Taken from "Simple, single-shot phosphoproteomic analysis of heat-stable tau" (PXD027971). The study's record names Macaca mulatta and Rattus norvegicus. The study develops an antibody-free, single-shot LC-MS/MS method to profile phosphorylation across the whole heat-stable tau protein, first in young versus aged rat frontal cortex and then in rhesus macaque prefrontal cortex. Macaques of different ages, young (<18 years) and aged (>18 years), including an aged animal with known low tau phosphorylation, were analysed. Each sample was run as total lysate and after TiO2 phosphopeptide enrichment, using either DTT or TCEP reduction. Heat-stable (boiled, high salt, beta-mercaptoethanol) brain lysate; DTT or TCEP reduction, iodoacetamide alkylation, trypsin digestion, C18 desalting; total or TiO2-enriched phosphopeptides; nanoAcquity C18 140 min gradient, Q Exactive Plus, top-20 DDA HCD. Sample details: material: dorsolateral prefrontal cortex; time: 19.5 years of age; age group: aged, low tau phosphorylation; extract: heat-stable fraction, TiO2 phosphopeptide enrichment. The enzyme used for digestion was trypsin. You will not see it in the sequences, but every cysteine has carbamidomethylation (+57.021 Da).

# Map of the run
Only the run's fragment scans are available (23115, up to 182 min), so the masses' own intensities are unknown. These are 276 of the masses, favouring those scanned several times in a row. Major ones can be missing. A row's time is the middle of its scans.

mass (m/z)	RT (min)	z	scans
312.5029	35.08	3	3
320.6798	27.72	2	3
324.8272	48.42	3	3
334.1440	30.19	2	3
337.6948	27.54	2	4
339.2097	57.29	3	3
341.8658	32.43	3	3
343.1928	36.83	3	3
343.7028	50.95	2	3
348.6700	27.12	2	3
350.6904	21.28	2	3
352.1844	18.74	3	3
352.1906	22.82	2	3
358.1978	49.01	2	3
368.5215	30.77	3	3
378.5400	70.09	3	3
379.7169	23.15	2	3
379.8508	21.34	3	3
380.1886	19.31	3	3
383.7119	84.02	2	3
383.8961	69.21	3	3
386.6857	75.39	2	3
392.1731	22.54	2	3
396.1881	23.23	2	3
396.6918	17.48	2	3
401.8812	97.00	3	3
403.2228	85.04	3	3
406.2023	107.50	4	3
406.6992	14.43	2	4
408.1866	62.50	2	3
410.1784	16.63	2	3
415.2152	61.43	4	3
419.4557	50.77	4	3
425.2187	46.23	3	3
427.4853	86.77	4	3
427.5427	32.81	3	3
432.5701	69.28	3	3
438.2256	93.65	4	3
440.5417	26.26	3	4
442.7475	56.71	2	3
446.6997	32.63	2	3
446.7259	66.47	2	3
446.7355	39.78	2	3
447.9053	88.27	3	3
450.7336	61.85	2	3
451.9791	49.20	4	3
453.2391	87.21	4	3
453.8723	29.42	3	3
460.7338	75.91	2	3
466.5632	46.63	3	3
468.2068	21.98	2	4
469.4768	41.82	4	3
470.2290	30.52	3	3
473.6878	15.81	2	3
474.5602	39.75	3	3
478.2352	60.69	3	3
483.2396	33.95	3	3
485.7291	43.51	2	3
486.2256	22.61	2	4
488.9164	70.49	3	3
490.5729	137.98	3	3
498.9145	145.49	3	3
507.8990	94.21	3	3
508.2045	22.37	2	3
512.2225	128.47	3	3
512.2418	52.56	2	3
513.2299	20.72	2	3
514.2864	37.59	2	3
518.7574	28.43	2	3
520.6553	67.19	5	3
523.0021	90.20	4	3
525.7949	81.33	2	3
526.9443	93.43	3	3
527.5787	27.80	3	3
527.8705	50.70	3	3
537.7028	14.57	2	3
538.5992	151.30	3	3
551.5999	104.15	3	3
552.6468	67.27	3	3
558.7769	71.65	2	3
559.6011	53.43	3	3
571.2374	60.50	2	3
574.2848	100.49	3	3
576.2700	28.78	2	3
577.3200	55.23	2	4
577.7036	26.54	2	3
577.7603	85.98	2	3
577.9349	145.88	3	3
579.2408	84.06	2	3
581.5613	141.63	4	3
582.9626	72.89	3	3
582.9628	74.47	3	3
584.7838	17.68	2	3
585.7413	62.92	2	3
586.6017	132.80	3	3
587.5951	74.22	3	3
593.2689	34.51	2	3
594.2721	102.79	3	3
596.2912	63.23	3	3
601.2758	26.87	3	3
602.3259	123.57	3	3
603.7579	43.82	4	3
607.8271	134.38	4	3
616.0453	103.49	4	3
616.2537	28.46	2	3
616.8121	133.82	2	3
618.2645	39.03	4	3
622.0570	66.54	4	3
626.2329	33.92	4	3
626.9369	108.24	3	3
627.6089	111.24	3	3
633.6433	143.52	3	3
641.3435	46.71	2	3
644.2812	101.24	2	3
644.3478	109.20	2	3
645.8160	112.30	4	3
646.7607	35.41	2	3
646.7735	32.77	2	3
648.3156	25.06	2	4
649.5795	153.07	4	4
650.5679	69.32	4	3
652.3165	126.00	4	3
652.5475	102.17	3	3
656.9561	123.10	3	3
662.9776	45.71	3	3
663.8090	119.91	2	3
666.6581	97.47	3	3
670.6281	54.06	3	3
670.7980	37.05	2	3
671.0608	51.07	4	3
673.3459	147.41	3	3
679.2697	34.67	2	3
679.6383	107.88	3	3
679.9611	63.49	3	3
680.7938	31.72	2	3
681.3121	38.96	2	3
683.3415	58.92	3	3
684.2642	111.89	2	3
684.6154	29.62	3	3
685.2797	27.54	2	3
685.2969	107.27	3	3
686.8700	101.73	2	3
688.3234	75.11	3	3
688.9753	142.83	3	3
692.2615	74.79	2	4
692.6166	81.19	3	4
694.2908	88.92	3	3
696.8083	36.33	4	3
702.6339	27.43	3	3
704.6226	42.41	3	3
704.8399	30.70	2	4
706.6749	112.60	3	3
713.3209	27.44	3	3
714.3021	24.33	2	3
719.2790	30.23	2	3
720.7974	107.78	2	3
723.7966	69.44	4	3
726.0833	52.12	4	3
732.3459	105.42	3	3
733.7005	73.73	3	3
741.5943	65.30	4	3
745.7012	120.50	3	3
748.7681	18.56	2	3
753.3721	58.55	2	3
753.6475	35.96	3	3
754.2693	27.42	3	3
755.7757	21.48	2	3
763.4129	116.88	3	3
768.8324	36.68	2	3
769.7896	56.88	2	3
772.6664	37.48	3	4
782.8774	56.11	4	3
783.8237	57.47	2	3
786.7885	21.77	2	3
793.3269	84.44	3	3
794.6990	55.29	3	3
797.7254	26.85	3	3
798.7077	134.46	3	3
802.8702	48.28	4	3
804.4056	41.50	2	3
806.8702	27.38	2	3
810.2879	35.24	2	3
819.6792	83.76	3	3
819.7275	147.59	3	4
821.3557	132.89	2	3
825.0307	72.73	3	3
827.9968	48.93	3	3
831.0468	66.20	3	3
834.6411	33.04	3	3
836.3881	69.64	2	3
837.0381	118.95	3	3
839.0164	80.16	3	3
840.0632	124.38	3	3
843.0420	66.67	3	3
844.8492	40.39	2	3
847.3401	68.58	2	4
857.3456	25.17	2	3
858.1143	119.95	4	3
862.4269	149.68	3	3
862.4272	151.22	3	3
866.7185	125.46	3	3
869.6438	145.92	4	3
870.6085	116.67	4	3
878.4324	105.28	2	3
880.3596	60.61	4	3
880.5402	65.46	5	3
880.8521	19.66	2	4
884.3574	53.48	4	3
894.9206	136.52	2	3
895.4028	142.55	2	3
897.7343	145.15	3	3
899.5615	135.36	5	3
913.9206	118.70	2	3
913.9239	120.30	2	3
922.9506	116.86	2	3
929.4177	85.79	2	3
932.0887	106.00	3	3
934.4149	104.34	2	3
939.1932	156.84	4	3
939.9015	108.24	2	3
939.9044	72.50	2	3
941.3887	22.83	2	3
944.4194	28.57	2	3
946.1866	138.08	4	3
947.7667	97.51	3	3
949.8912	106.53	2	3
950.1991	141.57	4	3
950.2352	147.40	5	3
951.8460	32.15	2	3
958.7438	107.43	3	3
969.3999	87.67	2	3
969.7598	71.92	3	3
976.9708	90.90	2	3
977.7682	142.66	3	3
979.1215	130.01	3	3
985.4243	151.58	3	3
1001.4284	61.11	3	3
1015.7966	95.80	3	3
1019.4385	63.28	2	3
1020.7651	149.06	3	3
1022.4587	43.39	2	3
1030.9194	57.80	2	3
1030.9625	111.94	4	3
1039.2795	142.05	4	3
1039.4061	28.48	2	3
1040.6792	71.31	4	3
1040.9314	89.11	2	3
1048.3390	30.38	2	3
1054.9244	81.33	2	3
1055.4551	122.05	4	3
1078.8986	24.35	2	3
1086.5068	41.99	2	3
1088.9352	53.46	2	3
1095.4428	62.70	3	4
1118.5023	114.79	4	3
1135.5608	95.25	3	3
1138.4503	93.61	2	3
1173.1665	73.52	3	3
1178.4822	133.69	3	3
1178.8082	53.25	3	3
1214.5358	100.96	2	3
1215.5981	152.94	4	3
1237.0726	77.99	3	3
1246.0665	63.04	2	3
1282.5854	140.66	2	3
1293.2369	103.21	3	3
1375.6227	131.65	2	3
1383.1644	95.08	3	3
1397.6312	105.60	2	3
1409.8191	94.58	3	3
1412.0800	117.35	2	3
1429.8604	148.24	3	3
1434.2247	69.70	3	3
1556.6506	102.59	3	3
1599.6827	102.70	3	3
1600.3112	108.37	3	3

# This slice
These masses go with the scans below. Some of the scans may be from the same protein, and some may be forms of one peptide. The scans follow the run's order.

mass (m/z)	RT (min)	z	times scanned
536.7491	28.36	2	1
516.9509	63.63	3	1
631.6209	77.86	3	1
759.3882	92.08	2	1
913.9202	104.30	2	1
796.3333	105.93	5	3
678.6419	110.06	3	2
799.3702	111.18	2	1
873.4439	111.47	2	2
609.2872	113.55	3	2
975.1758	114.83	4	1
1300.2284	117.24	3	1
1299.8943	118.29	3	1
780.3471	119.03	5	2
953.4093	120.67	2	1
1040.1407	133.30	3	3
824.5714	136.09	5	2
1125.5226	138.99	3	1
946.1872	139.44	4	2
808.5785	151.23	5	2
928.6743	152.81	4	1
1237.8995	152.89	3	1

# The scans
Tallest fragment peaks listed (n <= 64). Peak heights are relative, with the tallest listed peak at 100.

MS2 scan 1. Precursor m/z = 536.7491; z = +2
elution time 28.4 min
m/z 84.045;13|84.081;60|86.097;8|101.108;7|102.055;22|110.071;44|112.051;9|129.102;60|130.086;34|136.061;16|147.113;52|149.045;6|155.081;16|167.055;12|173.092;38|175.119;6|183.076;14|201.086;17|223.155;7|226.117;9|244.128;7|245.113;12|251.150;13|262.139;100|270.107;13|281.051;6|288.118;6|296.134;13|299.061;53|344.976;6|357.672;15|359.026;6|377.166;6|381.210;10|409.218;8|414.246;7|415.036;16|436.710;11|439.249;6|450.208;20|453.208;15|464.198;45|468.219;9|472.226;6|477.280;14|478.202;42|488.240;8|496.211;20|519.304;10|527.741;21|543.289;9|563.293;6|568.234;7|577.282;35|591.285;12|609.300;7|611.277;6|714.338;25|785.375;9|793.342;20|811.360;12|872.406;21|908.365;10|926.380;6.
Candidate sequences:
- EASAHISDDK [almost certain, 99%]
Source protein: Microtubule-associated protein (EGK_04746, G7N8T0)
Assignments: 147.113 is y1, 262.139 is y2, 377.166 is y3, 464.198 is y4, 577.282 is y5, 714.338 is y6, 357.672 is y6++, 785.375 is y7, 872.406 is y8, 436.710 is y8++, 472.226 is y9++, 201.086 is b2, 288.118 is b3, 496.211 is b5, 609.300 is b6, 811.360 is b8, 926.380 is b9, 129.102 is y1-H2O, 130.086 is y1-NH3, 244.128 is y2-H2O, 245.113 is y2-NH3, 183.076 is b2-H2O, 270.107 is b3-H2O, 478.202 is b5-H2O, 591.285 is b6-H2O, 793.342 is b8-H2O, 908.365 is b9-H2O, 102.055 is a1, 173.092 is a2, 468.219 is a5, 527.741 is precursor-H2O++, 223.155 is int(HI-CO), 251.150 is int(HI), 296.134 is int(SAH), 409.218 is int(SAHI), 453.208 is int(HISD), 84.045 is imm(E-H2O), 84.081 is imm(K-NH3), 86.097 is imm(L/I), 101.108 is imm(K), 110.071 is imm(H)

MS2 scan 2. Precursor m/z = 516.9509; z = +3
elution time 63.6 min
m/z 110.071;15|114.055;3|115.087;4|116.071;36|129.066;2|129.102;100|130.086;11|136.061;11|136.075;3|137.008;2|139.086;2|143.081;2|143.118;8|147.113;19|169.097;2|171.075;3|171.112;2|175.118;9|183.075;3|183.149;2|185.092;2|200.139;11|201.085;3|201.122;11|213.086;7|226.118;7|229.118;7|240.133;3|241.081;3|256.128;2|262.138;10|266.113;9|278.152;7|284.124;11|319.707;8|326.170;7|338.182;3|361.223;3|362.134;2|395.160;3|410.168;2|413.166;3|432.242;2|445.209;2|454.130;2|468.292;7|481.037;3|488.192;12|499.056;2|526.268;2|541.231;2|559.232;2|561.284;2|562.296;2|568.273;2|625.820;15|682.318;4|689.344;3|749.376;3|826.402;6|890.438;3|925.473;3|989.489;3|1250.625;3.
Candidate sequences:
- VAKPDLVHQEAVDK [almost certain, 99%]
Source protein: Microtubule-associated protein (EGK_04746, G7N8T0)
Assignments: 147.113 is y1, 262.138 is y2, 432.242 is y4, 561.284 is y5, 689.344 is y6, 826.402 is y7, 925.473 is y8, 1250.625 is y11, 625.820 is y11++, 171.112 is b2, 129.102 is y1-H2O, 130.086 is y1-NH3, 143.118 is a2, 326.170 is int(PDL), 562.296 is int(PDLVH), 110.071 is imm(H)

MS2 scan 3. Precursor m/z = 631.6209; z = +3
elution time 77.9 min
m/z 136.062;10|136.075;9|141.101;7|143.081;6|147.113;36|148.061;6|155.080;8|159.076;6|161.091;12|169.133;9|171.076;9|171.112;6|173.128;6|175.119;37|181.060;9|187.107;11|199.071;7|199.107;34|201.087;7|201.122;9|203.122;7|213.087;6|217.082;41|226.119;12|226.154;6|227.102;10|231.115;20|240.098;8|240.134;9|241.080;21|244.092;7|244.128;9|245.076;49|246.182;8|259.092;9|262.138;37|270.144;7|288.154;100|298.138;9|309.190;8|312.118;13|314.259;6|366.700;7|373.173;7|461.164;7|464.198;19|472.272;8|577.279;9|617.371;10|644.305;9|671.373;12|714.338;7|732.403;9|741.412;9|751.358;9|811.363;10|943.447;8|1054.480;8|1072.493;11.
Compared with scan 1, the neutral mass is about 820.36 Da heavier. Shared peaks include that scan's y1, y2, y4, y5 and y6.
Candidate sequences:
- DEFSVDKEASAHISDDK [almost certain, 99%]
Source protein: Microtubule-associated protein (EGK_04746, G7N8T0)
Assignments: 147.113 is y1, 262.138 is y2, 464.198 is y4, 577.279 is y5, 714.338 is y6, 943.447 is y9, 1072.493 is y10, 751.358 is y14++, 245.076 is b2, 244.128 is y2-H2O, 1054.480 is y10-H2O, 461.164 is b4-H2O, 217.082 is a2, 373.173 is int(DKE)

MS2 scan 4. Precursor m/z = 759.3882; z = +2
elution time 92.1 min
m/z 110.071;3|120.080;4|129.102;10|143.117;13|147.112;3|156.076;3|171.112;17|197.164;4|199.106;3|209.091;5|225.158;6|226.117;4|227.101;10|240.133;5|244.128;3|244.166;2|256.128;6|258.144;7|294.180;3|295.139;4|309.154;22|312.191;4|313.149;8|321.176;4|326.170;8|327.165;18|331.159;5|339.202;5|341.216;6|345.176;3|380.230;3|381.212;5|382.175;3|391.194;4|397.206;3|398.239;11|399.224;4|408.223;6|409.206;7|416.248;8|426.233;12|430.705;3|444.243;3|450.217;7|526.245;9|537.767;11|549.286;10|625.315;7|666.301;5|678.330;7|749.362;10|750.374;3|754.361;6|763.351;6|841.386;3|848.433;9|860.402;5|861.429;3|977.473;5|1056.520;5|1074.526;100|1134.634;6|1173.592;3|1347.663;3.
Candidate sequences:
- GLSSVPEVAEVESSK [almost certain, 99%]
Source protein: Microtubule-associated protein (EGK_04746, G7N8T0)
Assignments: 147.112 is y1, 321.176 is y3, 450.217 is y4, 549.286 is y5, 678.330 is y6, 749.362 is y7, 848.433 is y8, 977.473 is y9, 1074.526 is y10, 537.767 is y10++, 1173.592 is y11, 1347.663 is y13, 171.112 is b2, 258.144 is b3, 345.176 is b4, 444.243 is b5, 129.102 is y1-H2O, 1056.520 is y10-H2O, 240.133 is b3-H2O, 327.165 is b4-H2O, 426.233 is b5-H2O, 143.117 is a2, 416.248 is a5, 750.374 is precursor-H2O++, 199.106 is int(PE-CO), 209.091 is int(PE-H2O), 227.101 is int(PE), 326.170 is int(VPE), 397.206 is int(PEVA), 399.224 is int(VAEV), 526.245 is int(PEVAE), 625.315 is int(PEVAEV)

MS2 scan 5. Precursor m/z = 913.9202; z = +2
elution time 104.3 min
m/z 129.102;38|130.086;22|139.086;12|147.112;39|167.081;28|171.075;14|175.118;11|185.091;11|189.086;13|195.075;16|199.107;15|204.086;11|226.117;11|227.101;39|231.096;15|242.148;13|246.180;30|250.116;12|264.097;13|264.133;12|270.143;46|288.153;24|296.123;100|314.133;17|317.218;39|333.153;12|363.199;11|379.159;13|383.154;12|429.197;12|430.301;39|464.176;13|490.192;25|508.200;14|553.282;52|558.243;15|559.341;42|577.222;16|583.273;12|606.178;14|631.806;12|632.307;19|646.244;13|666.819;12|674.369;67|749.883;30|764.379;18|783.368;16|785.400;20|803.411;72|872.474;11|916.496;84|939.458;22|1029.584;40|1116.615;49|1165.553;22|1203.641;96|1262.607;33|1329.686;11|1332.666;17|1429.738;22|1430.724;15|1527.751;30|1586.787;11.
Candidate sequences:
- ETSPES(ph)SLIQ(deam)DEIAVK [highly likely, 90%]
Source protein: Microtubule-associated protein (EGK_04746, G7N8T0)
Assignments: 147.112 is y1, 246.180 is y2, 317.218 is y3, 430.301 is y4, 559.341 is y5, 674.369 is y6, 803.411 is y7, 916.496 is y8, 1029.584 is y9, 1116.615 is y10, 231.096 is b2, 129.102 is y1-H2O, 130.086 is y1-NH3, 785.400 is y7-H2O, 749.883 is y14-H3PO4++, 296.123 is int(SPE-H2O), 314.133 is int(SPE), 429.197 is int(DEIA)

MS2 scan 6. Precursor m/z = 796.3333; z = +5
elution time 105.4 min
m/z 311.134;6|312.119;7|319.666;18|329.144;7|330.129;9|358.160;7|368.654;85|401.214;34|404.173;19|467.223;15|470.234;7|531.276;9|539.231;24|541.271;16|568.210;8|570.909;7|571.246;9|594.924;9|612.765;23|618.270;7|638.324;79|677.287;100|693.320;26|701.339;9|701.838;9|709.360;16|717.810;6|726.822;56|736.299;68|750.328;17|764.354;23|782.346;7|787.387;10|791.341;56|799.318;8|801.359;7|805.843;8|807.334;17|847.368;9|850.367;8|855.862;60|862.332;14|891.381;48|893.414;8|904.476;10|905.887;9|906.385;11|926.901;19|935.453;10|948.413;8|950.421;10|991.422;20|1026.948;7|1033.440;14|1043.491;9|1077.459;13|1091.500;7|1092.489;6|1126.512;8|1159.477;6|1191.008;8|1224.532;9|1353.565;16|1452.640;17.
Candidate sequences:
- RPSPHDEEEFEVEEAAEAQAEPKDGS(ph)PEAPAS(ph)PER [almost certain, 99%]
Source protein: Microtubule-associated protein (EGK_04746, G7N8T0)
Assignments: 401.214 is y3, 568.210 is y4, 736.299 is y6, 368.654 is y6++, 807.334 is y7, 404.173 is y7++, 1033.440 is y9, 799.318 is y14++, 948.413 is b8, 1077.459 is b9, 539.231 is b9++, 1224.532 is b10, 612.765 is b10++, 1353.565 is b11, 677.287 is b11++, 1452.640 is b12, 726.822 is b12++, 791.341 is b13++, 855.862 is b14++, 570.909 is b14+++, 891.381 is b15++, 926.901 is b16++, 618.270 is b16+++, 991.422 is b17++, 1026.948 is b18++, 1191.008 is b21++, 470.234 is y4-H3PO4, 541.271 is y5-H3PO4, 638.324 is y6-H3PO4, 319.666 is y6-H3PO4++, 709.360 is y7-H3PO4, 935.453 is y9-H3PO4, 1159.477 is y11-H3PO4, 750.328 is y14-H3PO4++, 850.367 is y16-H3PO4++, 801.359 is b7-H2O, 717.810 is b12-H2O++, 311.134 is int(EAQ-H2O), 312.119 is int(EEA-H2O), 329.144 is int(EAQ), 330.129 is int(EEA), 358.160 is int(EVE), 571.246 is b14+++ 13C

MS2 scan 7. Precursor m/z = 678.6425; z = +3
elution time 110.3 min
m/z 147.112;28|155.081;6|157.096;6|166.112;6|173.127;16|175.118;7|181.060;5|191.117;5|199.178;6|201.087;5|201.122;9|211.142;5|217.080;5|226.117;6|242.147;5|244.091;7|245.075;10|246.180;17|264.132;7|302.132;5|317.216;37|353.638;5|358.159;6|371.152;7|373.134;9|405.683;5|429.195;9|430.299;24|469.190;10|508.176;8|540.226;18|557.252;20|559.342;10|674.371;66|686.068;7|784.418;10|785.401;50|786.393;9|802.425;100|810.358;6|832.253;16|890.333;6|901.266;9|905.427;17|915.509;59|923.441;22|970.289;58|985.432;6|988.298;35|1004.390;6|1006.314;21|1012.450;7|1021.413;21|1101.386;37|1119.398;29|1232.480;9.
Compared with scan 5, the neutral mass is about 207.08 Da heavier. Recurring here: that scan's y1, y2, y3, y4, y5 and y6.
Candidate sequences:
- KET(ph)S(ph)PESSLIQDEIAVK [almost certain, 98%]
Source protein: Microtubule-associated protein (EGK_04746, G7N8T0)
Assignments: 147.112 is y1, 246.180 is y2, 317.216 is y3, 430.299 is y4, 559.342 is y5, 674.371 is y6, 802.425 is y7, 915.509 is y8, 832.253 is b6, 1006.314 is b8, 1119.398 is b9, 1232.480 is b10, 784.418 is y7-H2O, 785.401 is y7-NH3, 508.176 is b4-H3PO4, 901.266 is b7-H2O, 988.298 is b8-H2O, 1021.413 is b9-H3PO4, 1101.386 is b9-H2O, 810.358 is b14-H3PO4++, 173.127 is int(SL-CO), 201.122 is int(SL), 217.080 is int(ES), 242.147 is int(IQ), 244.091 is int(QD), 245.075 is int(DE), 358.159 is int(DEI), 373.134 is int(QDE), 429.195 is int(DEIA)

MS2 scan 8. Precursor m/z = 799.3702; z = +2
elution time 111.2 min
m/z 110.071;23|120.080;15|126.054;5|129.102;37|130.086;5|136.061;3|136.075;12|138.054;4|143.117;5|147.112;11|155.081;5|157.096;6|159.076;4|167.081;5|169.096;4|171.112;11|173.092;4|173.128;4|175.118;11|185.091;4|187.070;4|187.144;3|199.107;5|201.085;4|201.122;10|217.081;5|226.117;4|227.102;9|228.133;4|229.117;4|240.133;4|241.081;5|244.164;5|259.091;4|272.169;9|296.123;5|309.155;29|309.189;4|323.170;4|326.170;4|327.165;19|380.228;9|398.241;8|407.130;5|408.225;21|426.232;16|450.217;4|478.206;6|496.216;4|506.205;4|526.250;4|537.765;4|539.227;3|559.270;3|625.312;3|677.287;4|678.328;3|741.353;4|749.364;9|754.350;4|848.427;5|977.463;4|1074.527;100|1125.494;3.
Against scan 4, the neutral mass is about 79.96 Da heavier. The peaks in common include that scan's b2, y1, y4, y6, y7, y8, y10 and y10++.
Candidate sequences:
- GLS(ph)SVPEVAEVESSK [about even, 60%]
- GLSS(ph)VPEVAEVESSK [less likely, 35%]
These differ only in where the modification sits.
Source protein: Microtubule-associated protein (EGK_04746, G7N8T0)
Assignments for the first candidate: 147.112 is y1, 450.217 is y4, 678.328 is y6, 749.364 is y7, 848.427 is y8, 1074.527 is y10, 537.765 is y10++, 171.112 is b2, 129.102 is y1-H2O, 130.086 is y1-NH3, 240.133 is b3-H3PO4, 327.165 is b4-H3PO4, 407.130 is b4-H2O, 426.232 is b5-H3PO4, 143.117 is a2, 326.170 is int(VPE), 526.250 is int(PEVAE), 625.312 is int(PEVAEV)

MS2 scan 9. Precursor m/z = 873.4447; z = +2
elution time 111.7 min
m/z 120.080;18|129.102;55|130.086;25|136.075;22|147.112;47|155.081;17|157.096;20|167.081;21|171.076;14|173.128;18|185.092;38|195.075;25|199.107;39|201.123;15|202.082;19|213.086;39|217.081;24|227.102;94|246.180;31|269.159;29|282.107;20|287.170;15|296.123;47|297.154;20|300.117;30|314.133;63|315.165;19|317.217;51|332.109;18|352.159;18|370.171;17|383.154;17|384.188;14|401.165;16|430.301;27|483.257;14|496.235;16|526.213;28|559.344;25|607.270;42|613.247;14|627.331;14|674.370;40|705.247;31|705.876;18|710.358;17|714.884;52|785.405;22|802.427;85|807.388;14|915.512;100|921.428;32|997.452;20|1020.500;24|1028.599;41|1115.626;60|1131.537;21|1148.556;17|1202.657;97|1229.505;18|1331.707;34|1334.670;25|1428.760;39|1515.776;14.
Compared with scan 5, this peptide measures about 80.95 Da lighter. Shared peaks include scan 5's y1, y2, y3, y4, y5 and y6.
Candidate sequences:
- ETSPESSLIQDEIAVK [almost certain, 99%]
Source protein: Microtubule-associated protein (EGK_04746, G7N8T0)
Assignments: 147.112 is y1, 246.180 is y2, 317.217 is y3, 430.301 is y4, 559.344 is y5, 674.370 is y6, 802.427 is y7, 915.512 is y8, 1028.599 is y9, 1115.626 is y10, 1202.657 is y11, 1331.707 is y12, 1428.760 is y13, 714.884 is y13++, 1515.776 is y14, 129.102 is y1-H2O, 130.086 is y1-NH3, 785.405 is y7-NH3, 705.876 is y13-H2O++, 213.086 is b2-H2O, 300.117 is b3-H2O, 526.213 is b5-H2O, 613.247 is b6-H2O, 157.096 is int(SP-CO), 167.081 is int(SP-H2O), 173.128 is int(SL-CO), 185.092 is int(SP), 199.107 is int(PE-CO), 201.123 is int(SL), 217.081 is int(ES), 227.102 is int(PE), 296.123 is int(SPE-H2O), 314.133 is int(SPE), 401.165 is int(SPES), 627.331 is int(PESSLI)

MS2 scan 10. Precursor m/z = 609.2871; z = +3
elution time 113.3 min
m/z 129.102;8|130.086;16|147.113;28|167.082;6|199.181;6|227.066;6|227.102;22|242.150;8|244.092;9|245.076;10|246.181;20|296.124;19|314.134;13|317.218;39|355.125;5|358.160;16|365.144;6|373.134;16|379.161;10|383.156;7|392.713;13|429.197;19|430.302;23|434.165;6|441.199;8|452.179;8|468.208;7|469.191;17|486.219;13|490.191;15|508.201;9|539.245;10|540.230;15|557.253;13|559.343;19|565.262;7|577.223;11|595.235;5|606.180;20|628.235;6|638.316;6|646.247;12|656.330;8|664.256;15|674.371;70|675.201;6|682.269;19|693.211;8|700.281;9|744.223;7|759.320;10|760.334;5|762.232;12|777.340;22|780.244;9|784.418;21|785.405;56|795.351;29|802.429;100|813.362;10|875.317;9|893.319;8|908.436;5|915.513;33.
Against scan 5, this peptide measures about 0.99 Da lighter. The peaks in common include that scan's y1, y2, y3, y4, y5 and y6. Moved by the same mass: scan 5's y7 to 802.429, y8 to 915.513.
Candidate sequences:
- ETS(ph)PESSLIQDEIAVK [more likely than not, 80%]
- ET(ph)SPESSLIQDEIAVK [less likely, 15%]
These differ only in where the modification sits.
Source protein: Microtubule-associated protein (EGK_04746, G7N8T0)
Assignments for the first candidate: 147.113 is y1, 246.181 is y2, 317.218 is y3, 430.302 is y4, 559.343 is y5, 674.371 is y6, 802.429 is y7, 915.513 is y8, 129.102 is y1-H2O, 130.086 is y1-NH3, 784.418 is y7-H2O, 785.405 is y7-NH3, 392.713 is y7-H2O++, 606.180 is b5-H2O, 693.211 is b6-H2O, 700.281 is b7-H3PO4, 780.244 is b7-H2O, 813.362 is b8-H3PO4, 893.319 is b8-H2O, 227.066 is int(DE-H2O), 227.102 is int(PE), 242.150 is int(IQ), 244.092 is int(QD), 245.076 is int(DE), 296.124 is int(PES-H2O), 314.134 is int(PES), 355.125 is int(QDE-H2O), 358.160 is int(DEI), 373.134 is int(QDE), 429.197 is int(DEIA), 486.219 is int(IQDE)

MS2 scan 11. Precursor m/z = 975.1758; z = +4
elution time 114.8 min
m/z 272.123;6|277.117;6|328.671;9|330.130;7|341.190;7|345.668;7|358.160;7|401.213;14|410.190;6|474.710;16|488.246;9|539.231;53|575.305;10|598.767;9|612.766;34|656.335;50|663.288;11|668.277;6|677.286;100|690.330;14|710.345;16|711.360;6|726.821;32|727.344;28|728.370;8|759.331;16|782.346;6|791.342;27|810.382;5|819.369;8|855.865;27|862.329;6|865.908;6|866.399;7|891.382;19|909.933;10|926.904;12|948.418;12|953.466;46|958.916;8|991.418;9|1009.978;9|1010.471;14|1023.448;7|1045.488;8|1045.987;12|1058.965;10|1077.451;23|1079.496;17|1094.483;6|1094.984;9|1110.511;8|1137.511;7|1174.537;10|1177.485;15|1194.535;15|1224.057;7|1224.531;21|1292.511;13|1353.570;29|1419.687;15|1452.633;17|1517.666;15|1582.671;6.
Against scan 6, the neutral mass is about 79.96 Da lighter. Recurring here: scan 6's b12, b12++, b13++, b14++, b15++, b16++, b17++ and y3. Moved by the same mass, divided by the ion's charge: scan 6's y4 to 488.246, y6 to 656.335, y6++ to 328.671, y9 to 953.466, y14++ to 759.331.
Candidate sequences:
- RPSPHDEEEFEVEEAAEAQAEPKDGS(ph)PEAPASPER [almost certain, 99%]
Source protein: Microtubule-associated protein (EGK_04746, G7N8T0)
Assignments: 401.213 is y3, 488.246 is y4, 656.335 is y6, 328.671 is y6++, 953.466 is y9, 1177.485 is y11, 1292.511 is y12, 1517.666 is y14, 759.331 is y14++, 958.916 is y18++, 1023.448 is y19++, 1058.965 is y20++, 1094.483 is y21++, 341.190 is b3, 575.305 is b5, 690.330 is b6, 345.668 is b6++, 819.369 is b7, 410.190 is b7++, 948.418 is b8, 474.710 is b8++, 1077.451 is b9, 539.231 is b9++, 1224.531 is b10, 612.766 is b10++, 1353.570 is b11, 677.286 is b11++, 1452.633 is b12, 726.821 is b12++, 791.342 is b13++, 855.865 is b14++, 891.382 is b15++, 926.904 is b16++, 991.418 is b17++, 710.345 is y7-NH3, 1079.496 is y11-H3PO4, 1194.535 is y12-H3PO4, 1419.687 is y14-H3PO4, 810.382 is y16-H3PO4++, 909.933 is y18-H3PO4++, 1009.978 is y20-H3PO4++, 1045.488 is y21-H3PO4++, 1174.537 is y23-H3PO4++, 1224.057 is y24-H3PO4++, 668.277 is b11-H2O++, 782.346 is b13-H2O++, 272.123 is int(EAA), 277.117 is int(EF), 330.130 is int(EEA), 358.160 is int(EVE), 1045.987 is y21-H3PO4++ 13C, 1094.984 is y21++ 13C

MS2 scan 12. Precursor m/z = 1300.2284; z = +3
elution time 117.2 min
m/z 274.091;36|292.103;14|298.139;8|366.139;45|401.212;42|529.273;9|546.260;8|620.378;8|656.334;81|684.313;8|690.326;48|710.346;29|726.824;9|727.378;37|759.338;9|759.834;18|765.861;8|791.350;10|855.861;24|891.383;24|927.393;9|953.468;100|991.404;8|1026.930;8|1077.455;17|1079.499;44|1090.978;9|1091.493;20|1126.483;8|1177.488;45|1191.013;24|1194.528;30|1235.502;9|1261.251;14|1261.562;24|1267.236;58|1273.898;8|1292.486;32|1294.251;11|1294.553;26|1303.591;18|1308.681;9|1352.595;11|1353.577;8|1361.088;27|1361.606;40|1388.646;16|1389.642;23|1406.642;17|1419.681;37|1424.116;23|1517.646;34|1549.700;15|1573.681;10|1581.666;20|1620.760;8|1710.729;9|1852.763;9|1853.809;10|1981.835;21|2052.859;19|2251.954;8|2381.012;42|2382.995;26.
Candidate sequences:
- RPSPHDEEEFEVEEAAEAQAEPKDGS(ph)PEAPASPER via the M+1 peak [almost certain, 99%]
Source protein: Microtubule-associated protein (EGK_04746, G7N8T0)
Assignments: 401.212 is y3, 656.334 is y6, 727.378 is y7, 953.468 is y9, 1177.488 is y11, 1517.646 is y14, 759.338 is y14++, 690.326 is b6, 1077.455 is b9, 1353.577 is b11, 726.824 is b12++, 1581.666 is b13, 791.350 is b13++, 1710.729 is b14, 855.861 is b14++, 891.383 is b15++, 1852.763 is b16, 1981.835 is b17, 2052.859 is b18, 1026.930 is b18++, 1090.978 is b19++, 2251.954 is b20, 1126.483 is b20++, 2381.012 is b21, 1191.013 is b21++, 1303.591 is b23++, 1361.088 is b24++, 710.346 is y7-NH3, 1079.499 is y11-H3PO4, 1194.528 is y12-H3PO4, 1419.681 is y14-H3PO4, 1352.595 is b24-NH3++, 1424.116 is b26-H3PO4++, 1267.236 is precursor-H3PO4+++, 298.139 is int(AEP), 759.834 is y14++ 13C

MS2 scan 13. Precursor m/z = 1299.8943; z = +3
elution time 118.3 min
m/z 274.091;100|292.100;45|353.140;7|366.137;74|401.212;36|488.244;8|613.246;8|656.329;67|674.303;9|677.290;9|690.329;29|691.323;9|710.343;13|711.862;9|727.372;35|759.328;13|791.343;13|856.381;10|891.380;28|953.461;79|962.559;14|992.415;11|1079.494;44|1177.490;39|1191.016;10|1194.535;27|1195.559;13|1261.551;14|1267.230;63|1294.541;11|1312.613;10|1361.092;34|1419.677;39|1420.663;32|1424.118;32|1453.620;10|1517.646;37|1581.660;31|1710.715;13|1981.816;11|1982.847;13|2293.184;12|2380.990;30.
Same neutral mass as scan 11, at another charge, but 3 min later. Shared peaks include scan 11's b15++, y3, y4, y6, y9, y11, y14 and y14++.
Candidate sequences:
- RPSPHDEEEFEVEEAAEAQAEPKDGS(ph)PEAPASPER [highly likely, 90%]
Source protein: Microtubule-associated protein (EGK_04746, G7N8T0)
Assignments: 401.212 is y3, 488.244 is y4, 656.329 is y6, 727.372 is y7, 953.461 is y9, 1177.490 is y11, 1517.646 is y14, 759.328 is y14++, 690.329 is b6, 677.290 is b11++, 1581.660 is b13, 791.343 is b13++, 1710.715 is b14, 891.380 is b15++, 1981.816 is b17, 2380.990 is b21, 1191.016 is b21++, 1361.092 is b24++, 710.343 is y7-NH3, 1079.494 is y11-H3PO4, 1194.535 is y12-H3PO4, 1419.677 is y14-H3PO4, 1424.118 is b26-H3PO4++, 1267.230 is precursor-H3PO4+++

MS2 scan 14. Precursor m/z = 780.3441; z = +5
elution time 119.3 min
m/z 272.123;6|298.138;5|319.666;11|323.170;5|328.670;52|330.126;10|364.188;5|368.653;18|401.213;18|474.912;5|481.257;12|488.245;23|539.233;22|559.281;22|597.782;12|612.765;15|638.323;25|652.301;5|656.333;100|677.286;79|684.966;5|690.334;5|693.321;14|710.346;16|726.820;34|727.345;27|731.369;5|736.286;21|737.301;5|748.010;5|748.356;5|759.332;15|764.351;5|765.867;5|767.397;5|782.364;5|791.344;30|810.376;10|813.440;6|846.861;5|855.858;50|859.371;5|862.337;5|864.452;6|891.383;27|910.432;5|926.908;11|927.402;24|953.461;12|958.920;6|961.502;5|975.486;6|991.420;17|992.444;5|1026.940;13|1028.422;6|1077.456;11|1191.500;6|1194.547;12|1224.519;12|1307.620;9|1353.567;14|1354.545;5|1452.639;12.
Same neutral mass as scan 11, in a different charge state, but 4 min later. Recurring here: that scan's b17++, y3, y4, y6, y6++, y9, y14++ and y18++.
Candidate sequences:
- RPSPHDEEEFEVEEAAEAQAEPKDGS(ph)PEAPASPER [almost certain, 99%]
Source protein: Microtubule-associated protein (EGK_04746, G7N8T0)
Assignments: 401.213 is y3, 488.245 is y4, 559.281 is y5, 656.333 is y6, 328.670 is y6++, 364.188 is y7++, 953.461 is y9, 759.332 is y14++, 859.371 is y16++, 958.920 is y18++, 690.334 is b6, 1077.456 is b9, 539.233 is b9++, 1224.519 is b10, 612.765 is b10++, 1353.567 is b11, 677.286 is b11++, 1452.639 is b12, 726.820 is b12++, 791.344 is b13++, 855.858 is b14++, 891.383 is b15++, 926.908 is b16++, 991.420 is b17++, 1026.940 is b18++, 684.966 is b18+++, 638.323 is y6-H2O, 319.666 is y6-H2O++, 710.346 is y7-NH3, 810.376 is y16-H3PO4++, 846.861 is b14-H2O++, 272.123 is int(EAA), 298.138 is int(AEP), 330.126 is int(EEA), 927.402 is b16++ 13C

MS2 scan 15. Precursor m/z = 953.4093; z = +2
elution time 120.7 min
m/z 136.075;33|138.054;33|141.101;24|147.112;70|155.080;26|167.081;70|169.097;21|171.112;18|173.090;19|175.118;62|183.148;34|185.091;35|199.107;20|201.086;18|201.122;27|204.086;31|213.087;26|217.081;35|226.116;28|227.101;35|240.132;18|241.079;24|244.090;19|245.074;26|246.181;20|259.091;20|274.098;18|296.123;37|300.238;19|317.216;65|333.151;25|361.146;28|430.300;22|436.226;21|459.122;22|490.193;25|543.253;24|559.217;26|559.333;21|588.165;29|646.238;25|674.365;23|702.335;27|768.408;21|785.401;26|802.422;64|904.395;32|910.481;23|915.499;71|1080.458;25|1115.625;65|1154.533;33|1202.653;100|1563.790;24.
Relative to scan 5, this peptide measures about 78.98 Da heavier. Recurring here: scan 5's y1, y2, y3, y4, y5 and y6.
Candidate sequences:
- ET(ph)S(ph)PESSLIQDEIAVK [almost certain, 98%]
Source protein: Microtubule-associated protein (EGK_04746, G7N8T0)
Assignments: 147.112 is y1, 246.181 is y2, 317.216 is y3, 430.300 is y4, 559.333 is y5, 674.365 is y6, 802.422 is y7, 915.499 is y8, 1115.625 is y10, 1202.653 is y11, 785.401 is y7-NH3, 213.087 is b2-H3PO4

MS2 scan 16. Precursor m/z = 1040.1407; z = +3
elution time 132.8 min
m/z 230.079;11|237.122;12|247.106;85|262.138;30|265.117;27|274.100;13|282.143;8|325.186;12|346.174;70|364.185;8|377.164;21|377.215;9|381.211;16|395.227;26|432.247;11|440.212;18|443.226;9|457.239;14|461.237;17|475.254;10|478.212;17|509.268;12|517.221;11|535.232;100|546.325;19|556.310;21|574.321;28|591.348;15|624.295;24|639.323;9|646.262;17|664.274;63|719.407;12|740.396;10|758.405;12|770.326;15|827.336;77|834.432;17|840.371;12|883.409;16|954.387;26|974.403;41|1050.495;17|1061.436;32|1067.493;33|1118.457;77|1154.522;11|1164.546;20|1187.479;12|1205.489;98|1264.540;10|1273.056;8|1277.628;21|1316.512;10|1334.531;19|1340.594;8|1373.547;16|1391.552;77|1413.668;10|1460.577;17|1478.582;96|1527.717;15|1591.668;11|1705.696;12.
Candidate sequences:
- YTVPLPSPVQDSENLSGESGSFYEGTDDK [almost certain, 99%]
Source protein: Microtubule-associated protein (EGK_04746, G7N8T0)
Assignments: 262.138 is y2, 377.164 is y3, 478.212 is y4, 535.232 is y5, 664.274 is y6, 827.336 is y7, 974.403 is y8, 1061.436 is y9, 1118.457 is y10, 1205.489 is y11, 1334.531 is y12, 1391.552 is y13, 1478.582 is y14, 1591.668 is y15, 1705.696 is y16, 265.117 is b2, 364.185 is b3, 461.237 is b4, 574.321 is b5, 758.405 is b7, 1527.717 is b14, 517.221 is y5-H2O, 646.262 is y6-H2O, 1187.479 is y11-H2O, 1316.512 is y12-H2O, 1373.547 is y13-H2O, 1460.577 is y14-H2O, 247.106 is b2-H2O, 346.174 is b3-H2O, 443.226 is b4-H2O, 556.310 is b5-H2O, 740.396 is b7-H2O, 237.122 is a2, 546.325 is a5, 274.100 is int(SGE), 282.143 is int(PSP), 325.186 is int(PVQ), 381.211 is int(PSPV), 395.227 is int(PLPS), 440.212 is int(PVQD), 509.268 is int(PSPVQ), 591.348 is int(PLPSPV), 624.295 is int(PSPVQD)

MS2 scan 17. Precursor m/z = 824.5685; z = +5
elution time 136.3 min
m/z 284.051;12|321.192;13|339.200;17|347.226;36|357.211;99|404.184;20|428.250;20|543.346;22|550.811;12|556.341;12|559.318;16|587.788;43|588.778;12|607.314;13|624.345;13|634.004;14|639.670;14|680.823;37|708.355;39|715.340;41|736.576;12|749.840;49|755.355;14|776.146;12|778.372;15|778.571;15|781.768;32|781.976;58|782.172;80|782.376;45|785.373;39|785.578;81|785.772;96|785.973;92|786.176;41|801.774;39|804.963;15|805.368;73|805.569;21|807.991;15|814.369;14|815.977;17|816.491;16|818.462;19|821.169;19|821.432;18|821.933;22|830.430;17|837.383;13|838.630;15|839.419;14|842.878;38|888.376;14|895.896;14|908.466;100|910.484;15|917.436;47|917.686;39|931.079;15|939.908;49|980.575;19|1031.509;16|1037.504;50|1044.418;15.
Candidate sequences:
- EKVAKPDLVHQEAVDKEES(ph)YESS(ph)GEHESLTMESLK [less likely, 20%]
- EKVAKPDLVHQEAVDKEES(ph)YES(ph)SGEHESLTMESLK [less likely, 20%]
- EKVAKPDLVHQEAVDKEES(ph)Y(ph)ESSGEHESLTMESLK [less likely, 15%]
- EKVAKPDLVHQEAVDKEESY(ph)ESS(ph)GEHESLTMESLK [less likely, 10%]
These differ only in where the modification sits.
Source protein: Microtubule-associated protein (EGK_04746, G7N8T0), if the peptide is right
Assignments for the first candidate: 347.226 is y3, 607.314 is y5, 708.355 is y6, 821.432 is y7, 908.466 is y8, 1037.504 is y9, 587.788 is y10++, 680.823 is y12++, 357.211 is b3, 428.250 is b4, 556.341 is b5, 980.575 is b9, 559.318 is b10++, 830.430 is b15++, 639.670 is b17+++, 715.340 is y13-H3PO4++, 339.200 is b3-H2O, 550.811 is b10-NH3++, 821.933 is b15-NH3++, 804.963 is precursor-H3PO4^5, 821.169 is precursor-NH3^5

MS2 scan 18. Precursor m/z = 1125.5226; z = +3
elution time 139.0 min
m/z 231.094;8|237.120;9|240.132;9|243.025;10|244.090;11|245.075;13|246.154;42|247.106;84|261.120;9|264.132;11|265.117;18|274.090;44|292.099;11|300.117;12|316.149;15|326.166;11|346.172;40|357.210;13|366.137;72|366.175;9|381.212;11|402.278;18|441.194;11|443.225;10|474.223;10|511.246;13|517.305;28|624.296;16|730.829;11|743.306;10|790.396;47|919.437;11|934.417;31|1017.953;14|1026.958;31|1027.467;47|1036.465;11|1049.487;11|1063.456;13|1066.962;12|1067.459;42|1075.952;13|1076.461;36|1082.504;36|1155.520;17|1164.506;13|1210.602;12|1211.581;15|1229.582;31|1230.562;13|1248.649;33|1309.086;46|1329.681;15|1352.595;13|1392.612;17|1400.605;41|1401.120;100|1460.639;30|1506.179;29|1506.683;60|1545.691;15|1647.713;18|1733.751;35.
Candidate sequences:
- YTVPLPSPVQDSEN(deam)LSGESGSFYEGTDDKVR [about even, 55%]
- YTVPLPSPVQ(deam)DSENLSGESGSFYEGTDDKVR [less likely, 30%]
These differ only in where the modification sits.
Source protein: Microtubule-associated protein (EGK_04746, G7N8T0)
Assignments for the first candidate: 402.278 is y3, 517.305 is y4, 790.396 is y7, 919.437 is y8, 1082.504 is y9, 1229.582 is y10, 1460.639 is y13, 730.829 is y13++, 1733.751 is y16, 1309.086 is y24++, 1352.595 is y25++, 1401.120 is y26++, 1506.179 is y28++, 265.117 is b2, 1211.581 is y10-H2O, 1392.612 is y26-NH3++, 247.106 is b2-H2O, 346.172 is b3-H2O, 443.225 is b4-H2O, 237.120 is a2, 244.090 is int(QD), 245.075 is int(EN(deam)), 316.149 is int(N(deam)LS), 381.212 is int(PSPV), 624.296 is int(PSPVQD), 1506.683 is y28++ 13C

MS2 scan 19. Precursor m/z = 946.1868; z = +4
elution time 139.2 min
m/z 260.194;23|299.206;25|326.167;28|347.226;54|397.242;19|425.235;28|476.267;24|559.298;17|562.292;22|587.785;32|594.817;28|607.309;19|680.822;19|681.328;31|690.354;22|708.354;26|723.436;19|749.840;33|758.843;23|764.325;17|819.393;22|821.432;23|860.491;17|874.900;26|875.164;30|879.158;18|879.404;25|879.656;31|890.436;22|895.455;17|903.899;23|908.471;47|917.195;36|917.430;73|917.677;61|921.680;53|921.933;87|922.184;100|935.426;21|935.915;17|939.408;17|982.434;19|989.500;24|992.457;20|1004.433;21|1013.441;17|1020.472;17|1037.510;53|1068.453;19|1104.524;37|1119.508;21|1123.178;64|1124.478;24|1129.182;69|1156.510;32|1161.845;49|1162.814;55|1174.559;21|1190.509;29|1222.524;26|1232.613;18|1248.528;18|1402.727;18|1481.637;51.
Candidate sequences:
- VAKPDLVHQEAVDKEESYESS(ph)GEHESLTMESLK [about even, 55%]
- VAKPDLVHQEAVDKEESYES(ph)SGEHESLTMESLK [about even, 40%]
These differ only in where the modification sits.
Source protein: Microtubule-associated protein (EGK_04746, G7N8T0)
Assignments for the first candidate: 260.194 is y2, 347.226 is y3, 476.267 is y4, 607.309 is y5, 708.354 is y6, 821.432 is y7, 908.471 is y8, 1037.510 is y9, 1174.559 is y10, 587.785 is y10++, 680.822 is y12++, 764.325 is y13++, 1190.509 is y20++, 1161.845 is y30+++, 299.206 is b3, 723.436 is b7, 860.491 is b8, 559.298 is b10++, 594.817 is b11++, 1402.727 is b13, 690.354 is y6-H2O, 1020.472 is y9-NH3, 758.843 is y14-H3PO4++, 1248.528 is y22-H3PO4++, 1119.508 is b20-NH3++, 921.680 is precursor-H3PO4++++, 326.167 is int(PDL), 425.235 is int(PDLV), 562.292 is int(PDLVH), 681.328 is y12++ 13C, 921.933 is precursor-H3PO4++++ 13C, 922.184 is precursor-H3PO4++++ 13C2

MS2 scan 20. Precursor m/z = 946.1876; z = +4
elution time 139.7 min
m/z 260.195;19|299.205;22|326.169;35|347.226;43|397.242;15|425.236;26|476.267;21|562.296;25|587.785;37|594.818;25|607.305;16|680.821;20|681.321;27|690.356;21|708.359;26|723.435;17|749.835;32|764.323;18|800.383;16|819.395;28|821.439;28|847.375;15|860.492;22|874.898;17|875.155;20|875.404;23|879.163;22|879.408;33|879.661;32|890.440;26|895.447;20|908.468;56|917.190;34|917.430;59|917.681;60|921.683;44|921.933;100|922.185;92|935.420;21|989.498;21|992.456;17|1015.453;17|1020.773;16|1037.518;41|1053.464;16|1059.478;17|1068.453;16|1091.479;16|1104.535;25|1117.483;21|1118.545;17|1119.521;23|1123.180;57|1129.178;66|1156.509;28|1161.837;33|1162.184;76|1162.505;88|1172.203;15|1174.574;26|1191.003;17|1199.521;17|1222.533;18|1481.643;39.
Candidate sequences:
- VAKPDLVHQEAVDKEESYESS(ph)GEHESLTMESLK [less likely, 35%]
- VAKPDLVHQEAVDKEES(ph)YESSGEHESLTMESLK [less likely, 25%]
- VAKPDLVHQEAVDKEESYES(ph)SGEHESLTMESLK [less likely, 20%]
- VAKPDLVHQEAVDKEESY(ph)ESSGEHESLTMESLK [less likely, 15%]
These differ only in where the modification sits.
Source protein: Microtubule-associated protein (EGK_04746, G7N8T0)
Assignments for the first candidate: 260.195 is y2, 347.226 is y3, 476.267 is y4, 607.305 is y5, 708.359 is y6, 821.439 is y7, 908.468 is y8, 1037.518 is y9, 1174.574 is y10, 587.785 is y10++, 680.821 is y12++, 764.323 is y13++, 1161.837 is y30+++, 299.205 is b3, 723.435 is b7, 860.492 is b8, 594.818 is b11++, 1119.521 is b20-NH3++, 921.683 is precursor-H3PO4++++, 326.169 is int(PDL), 425.236 is int(PDLV), 562.296 is int(PDLVH), 690.356 is int(PDLVHQ), 681.321 is y12++ 13C, 921.933 is precursor-H3PO4++++ 13C, 922.185 is precursor-H3PO4++++ 13C2

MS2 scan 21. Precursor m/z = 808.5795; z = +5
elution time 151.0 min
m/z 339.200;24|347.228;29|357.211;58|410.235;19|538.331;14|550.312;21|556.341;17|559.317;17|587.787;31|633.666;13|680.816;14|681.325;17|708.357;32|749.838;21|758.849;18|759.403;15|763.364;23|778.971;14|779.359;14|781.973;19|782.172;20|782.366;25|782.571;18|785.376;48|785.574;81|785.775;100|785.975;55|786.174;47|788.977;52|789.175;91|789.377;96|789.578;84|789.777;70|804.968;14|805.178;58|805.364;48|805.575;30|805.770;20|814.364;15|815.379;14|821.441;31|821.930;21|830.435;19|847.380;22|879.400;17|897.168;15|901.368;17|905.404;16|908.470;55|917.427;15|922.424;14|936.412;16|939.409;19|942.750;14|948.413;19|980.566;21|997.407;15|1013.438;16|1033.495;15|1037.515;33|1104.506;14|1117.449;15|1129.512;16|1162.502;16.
Candidate sequences:
- EKVAKPDLVHQEAVDKEESYES(ph)SGEHESLTMESLK [about even, 45%]
- EKVAKPDLVHQEAVDKEESYESS(ph)GEHESLTMESLK [less likely, 35%]
These differ only in where the modification sits.
Source protein: Microtubule-associated protein (EGK_04746, G7N8T0), if the peptide is right
Assignments for the first candidate: 347.228 is y3, 708.357 is y6, 821.441 is y7, 908.470 is y8, 1037.515 is y9, 587.787 is y10++, 680.816 is y12++, 997.407 is y17++, 357.211 is b3, 556.341 is b5, 980.566 is b9, 559.317 is b10++, 830.435 is b15++, 758.849 is y14-H3PO4++, 948.413 is y17-H3PO4++, 1117.449 is y19-H2O++, 339.200 is b3-H2O, 410.235 is b4-H2O, 538.331 is b5-H2O, 550.312 is b10-H2O++, 821.930 is b15-NH3++, 788.977 is precursor-H3PO4^5, 804.968 is precursor-H2O^5, 805.178 is precursor-NH3^5, 789.175 is precursor-H3PO4^5 13C, 789.377 is precursor-H3PO4^5 13C2, 789.578 is precursor-H3PO4^5 13C3

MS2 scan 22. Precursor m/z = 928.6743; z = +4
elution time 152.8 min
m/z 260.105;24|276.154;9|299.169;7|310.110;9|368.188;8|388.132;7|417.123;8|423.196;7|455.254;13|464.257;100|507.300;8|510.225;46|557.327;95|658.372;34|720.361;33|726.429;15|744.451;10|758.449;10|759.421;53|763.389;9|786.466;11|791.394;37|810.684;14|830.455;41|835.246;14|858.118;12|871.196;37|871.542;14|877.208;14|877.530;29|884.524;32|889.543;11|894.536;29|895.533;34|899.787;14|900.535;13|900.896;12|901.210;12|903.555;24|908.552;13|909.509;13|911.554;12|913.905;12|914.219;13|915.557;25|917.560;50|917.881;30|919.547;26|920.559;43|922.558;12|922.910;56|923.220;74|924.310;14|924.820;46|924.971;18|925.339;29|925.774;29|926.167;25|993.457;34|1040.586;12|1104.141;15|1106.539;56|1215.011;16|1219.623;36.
Candidate sequences:
- GHDLSPLASDILTNTSGSMDEGDDY(ph)LPATTPALEK [less likely, 30%]
- GHDLSPLASDILTNTS(ph)GSMDEGDDYLPATTPALEK [less likely, 20%]
- GHDLSPLASDILTNTSGS(ph)MDEGDDYLPATTPALEK [less likely, 20%]
- GHDLSPLASDILTNT(ph)SGSMDEGDDYLPATTPALEK [less likely, 15%]
These differ only in where the modification sits.
Source protein: Microtubule-associated protein (EGK_04746, G7N8T0)
Assignments for the first candidate: 276.154 is y2, 557.327 is y5, 658.372 is y6, 759.421 is y7, 830.455 is y8, 464.257 is y9++, 1040.586 is y10, 310.110 is b3, 423.196 is b4, 510.225 is b5, 720.361 is b7, 791.394 is b8, 993.457 is b10, 1106.539 is b11, 1219.623 is b12, 1215.011 is b24++, 455.254 is y9-H2O++, 417.123 is int(DEGD)

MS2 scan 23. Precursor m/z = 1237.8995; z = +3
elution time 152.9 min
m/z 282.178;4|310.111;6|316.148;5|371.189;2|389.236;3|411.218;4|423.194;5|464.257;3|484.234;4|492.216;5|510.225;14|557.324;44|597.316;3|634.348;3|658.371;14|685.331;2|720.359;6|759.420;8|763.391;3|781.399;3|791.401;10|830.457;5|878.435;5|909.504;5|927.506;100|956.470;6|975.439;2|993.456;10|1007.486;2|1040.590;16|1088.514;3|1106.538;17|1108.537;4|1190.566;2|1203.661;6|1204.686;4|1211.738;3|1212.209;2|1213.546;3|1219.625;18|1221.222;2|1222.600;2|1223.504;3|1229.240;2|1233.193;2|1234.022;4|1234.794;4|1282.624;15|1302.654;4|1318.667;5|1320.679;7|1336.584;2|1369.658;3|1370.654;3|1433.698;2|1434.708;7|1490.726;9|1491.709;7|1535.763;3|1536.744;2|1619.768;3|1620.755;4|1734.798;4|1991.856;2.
Candidate sequences:
- GHDLSPLASDILTNTS(ph)GSMDEGDDYLPATTPALEK [about even, 50%]
- GHDLSPLASDILTNTSGS(ph)MDEGDDYLPATTPALEK [less likely, 35%]
These differ only in where the modification sits.
Source protein: Microtubule-associated protein (EGK_04746, G7N8T0)
Assignments for the first candidate: 389.236 is y3, 557.324 is y5, 658.371 is y6, 759.420 is y7, 830.457 is y8, 927.506 is y9, 464.257 is y9++, 1040.590 is y10, 1203.661 is y11, 1318.667 is y12, 1433.698 is y13, 1490.726 is y14, 1619.768 is y15, 1734.798 is y16, 310.111 is b3, 423.194 is b4, 510.225 is b5, 720.359 is b7, 791.401 is b8, 878.435 is b9, 993.456 is b10, 1106.538 is b11, 1219.625 is b12, 1320.679 is b13, 1434.708 is b14, 1535.763 is b15, 909.504 is y9-H2O, 1991.856 is y19-H2O, 492.216 is b5-H2O, 975.439 is b10-H2O, 1088.514 is b11-H2O, 1302.654 is b13-H2O, 282.178 is int(PLA), 316.148 is int(DLS), 371.189 is int(PATT), 411.218 is int(PALE), 484.234 is int(PLASD), 597.316 is int(PLASDI)

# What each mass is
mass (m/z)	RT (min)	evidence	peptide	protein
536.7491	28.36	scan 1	EASAHISDDK	Microtubule-associated protein (G7N8T0)
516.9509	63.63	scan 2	VAKPDLVHQEAVDK	Microtubule-associated protein (G7N8T0)
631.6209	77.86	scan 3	DEFSVDKEASAHISDDK	Microtubule-associated protein (G7N8T0)
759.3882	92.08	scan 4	GLSSVPEVAEVESSK	Microtubule-associated protein (G7N8T0)
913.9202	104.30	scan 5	ETSPES(ph)SLIQ(deam)DEIAVK	Microtubule-associated protein (G7N8T0)
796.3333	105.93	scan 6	RPSPHDEEEFEVEEAAEAQAEPKDGS(ph)PEAPAS(ph)PER	Microtubule-associated protein (G7N8T0)
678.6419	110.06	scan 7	KET(ph)S(ph)PESSLIQDEIAVK	Microtubule-associated protein (G7N8T0)
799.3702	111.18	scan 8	GLS(ph)SVPEVAEVESSK (site uncertain)	Microtubule-associated protein (G7N8T0)
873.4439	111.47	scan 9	ETSPESSLIQDEIAVK	Microtubule-associated protein (G7N8T0)
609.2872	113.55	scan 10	ETS(ph)PESSLIQDEIAVK (site uncertain)	Microtubule-associated protein (G7N8T0)
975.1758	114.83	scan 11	RPSPHDEEEFEVEEAAEAQAEPKDGS(ph)PEAPASPER	Microtubule-associated protein (G7N8T0)
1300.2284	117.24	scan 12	RPSPHDEEEFEVEEAAEAQAEPKDGS(ph)PEAPASPER via the M+1 peak	Microtubule-associated protein (G7N8T0)
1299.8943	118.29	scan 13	RPSPHDEEEFEVEEAAEAQAEPKDGS(ph)PEAPASPER	Microtubule-associated protein (G7N8T0)
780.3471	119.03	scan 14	RPSPHDEEEFEVEEAAEAQAEPKDGS(ph)PEAPASPER	Microtubule-associated protein (G7N8T0)
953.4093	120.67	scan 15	ET(ph)S(ph)PESSLIQDEIAVK	Microtubule-associated protein (G7N8T0)
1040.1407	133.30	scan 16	YTVPLPSPVQDSENLSGESGSFYEGTDDK	Microtubule-associated protein (G7N8T0)
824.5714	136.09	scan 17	EKVAKPDLVHQEAVDKEES(ph)YESS(ph)GEHESLTMESLK (only a guess)	Microtubule-associated protein (G7N8T0), if the peptide is right
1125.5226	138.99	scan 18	YTVPLPSPVQDSEN(deam)LSGESGSFYEGTDDKVR (site uncertain)	Microtubule-associated protein (G7N8T0)
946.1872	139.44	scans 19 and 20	VAKPDLVHQEAVDKEESYESS(ph)GEHESLTMESLK (site uncertain)	Microtubule-associated protein (G7N8T0)
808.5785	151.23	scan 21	EKVAKPDLVHQEAVDKEESYES(ph)SGEHESLTMESLK (only a guess)	Microtubule-associated protein (G7N8T0), if the peptide is right
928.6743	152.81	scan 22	GHDLSPLASDILTNTSGSMDEGDDY(ph)LPATTPALEK (site uncertain)	Microtubule-associated protein (G7N8T0)
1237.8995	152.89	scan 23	GHDLSPLASDILTNTS(ph)GSMDEGDDYLPATTPALEK (site uncertain)	Microtubule-associated protein (G7N8T0)

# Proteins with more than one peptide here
- Scans 1, 2, 3, 4, 5, 6, 7, 8, 9, 10, 11, 12, 13, 14, 15, 16, 18, 19, 20, 22 and 23: 11 peptides of Microtubule-associated protein (EGK_04746, G7N8T0). These scans cover residues 721-755, 875-905, 927-943, 1018-1032, 1114-1146, 1152-1168 and 1322-1356 of its 1827 residues. Scans 17 and 21 may belong here too.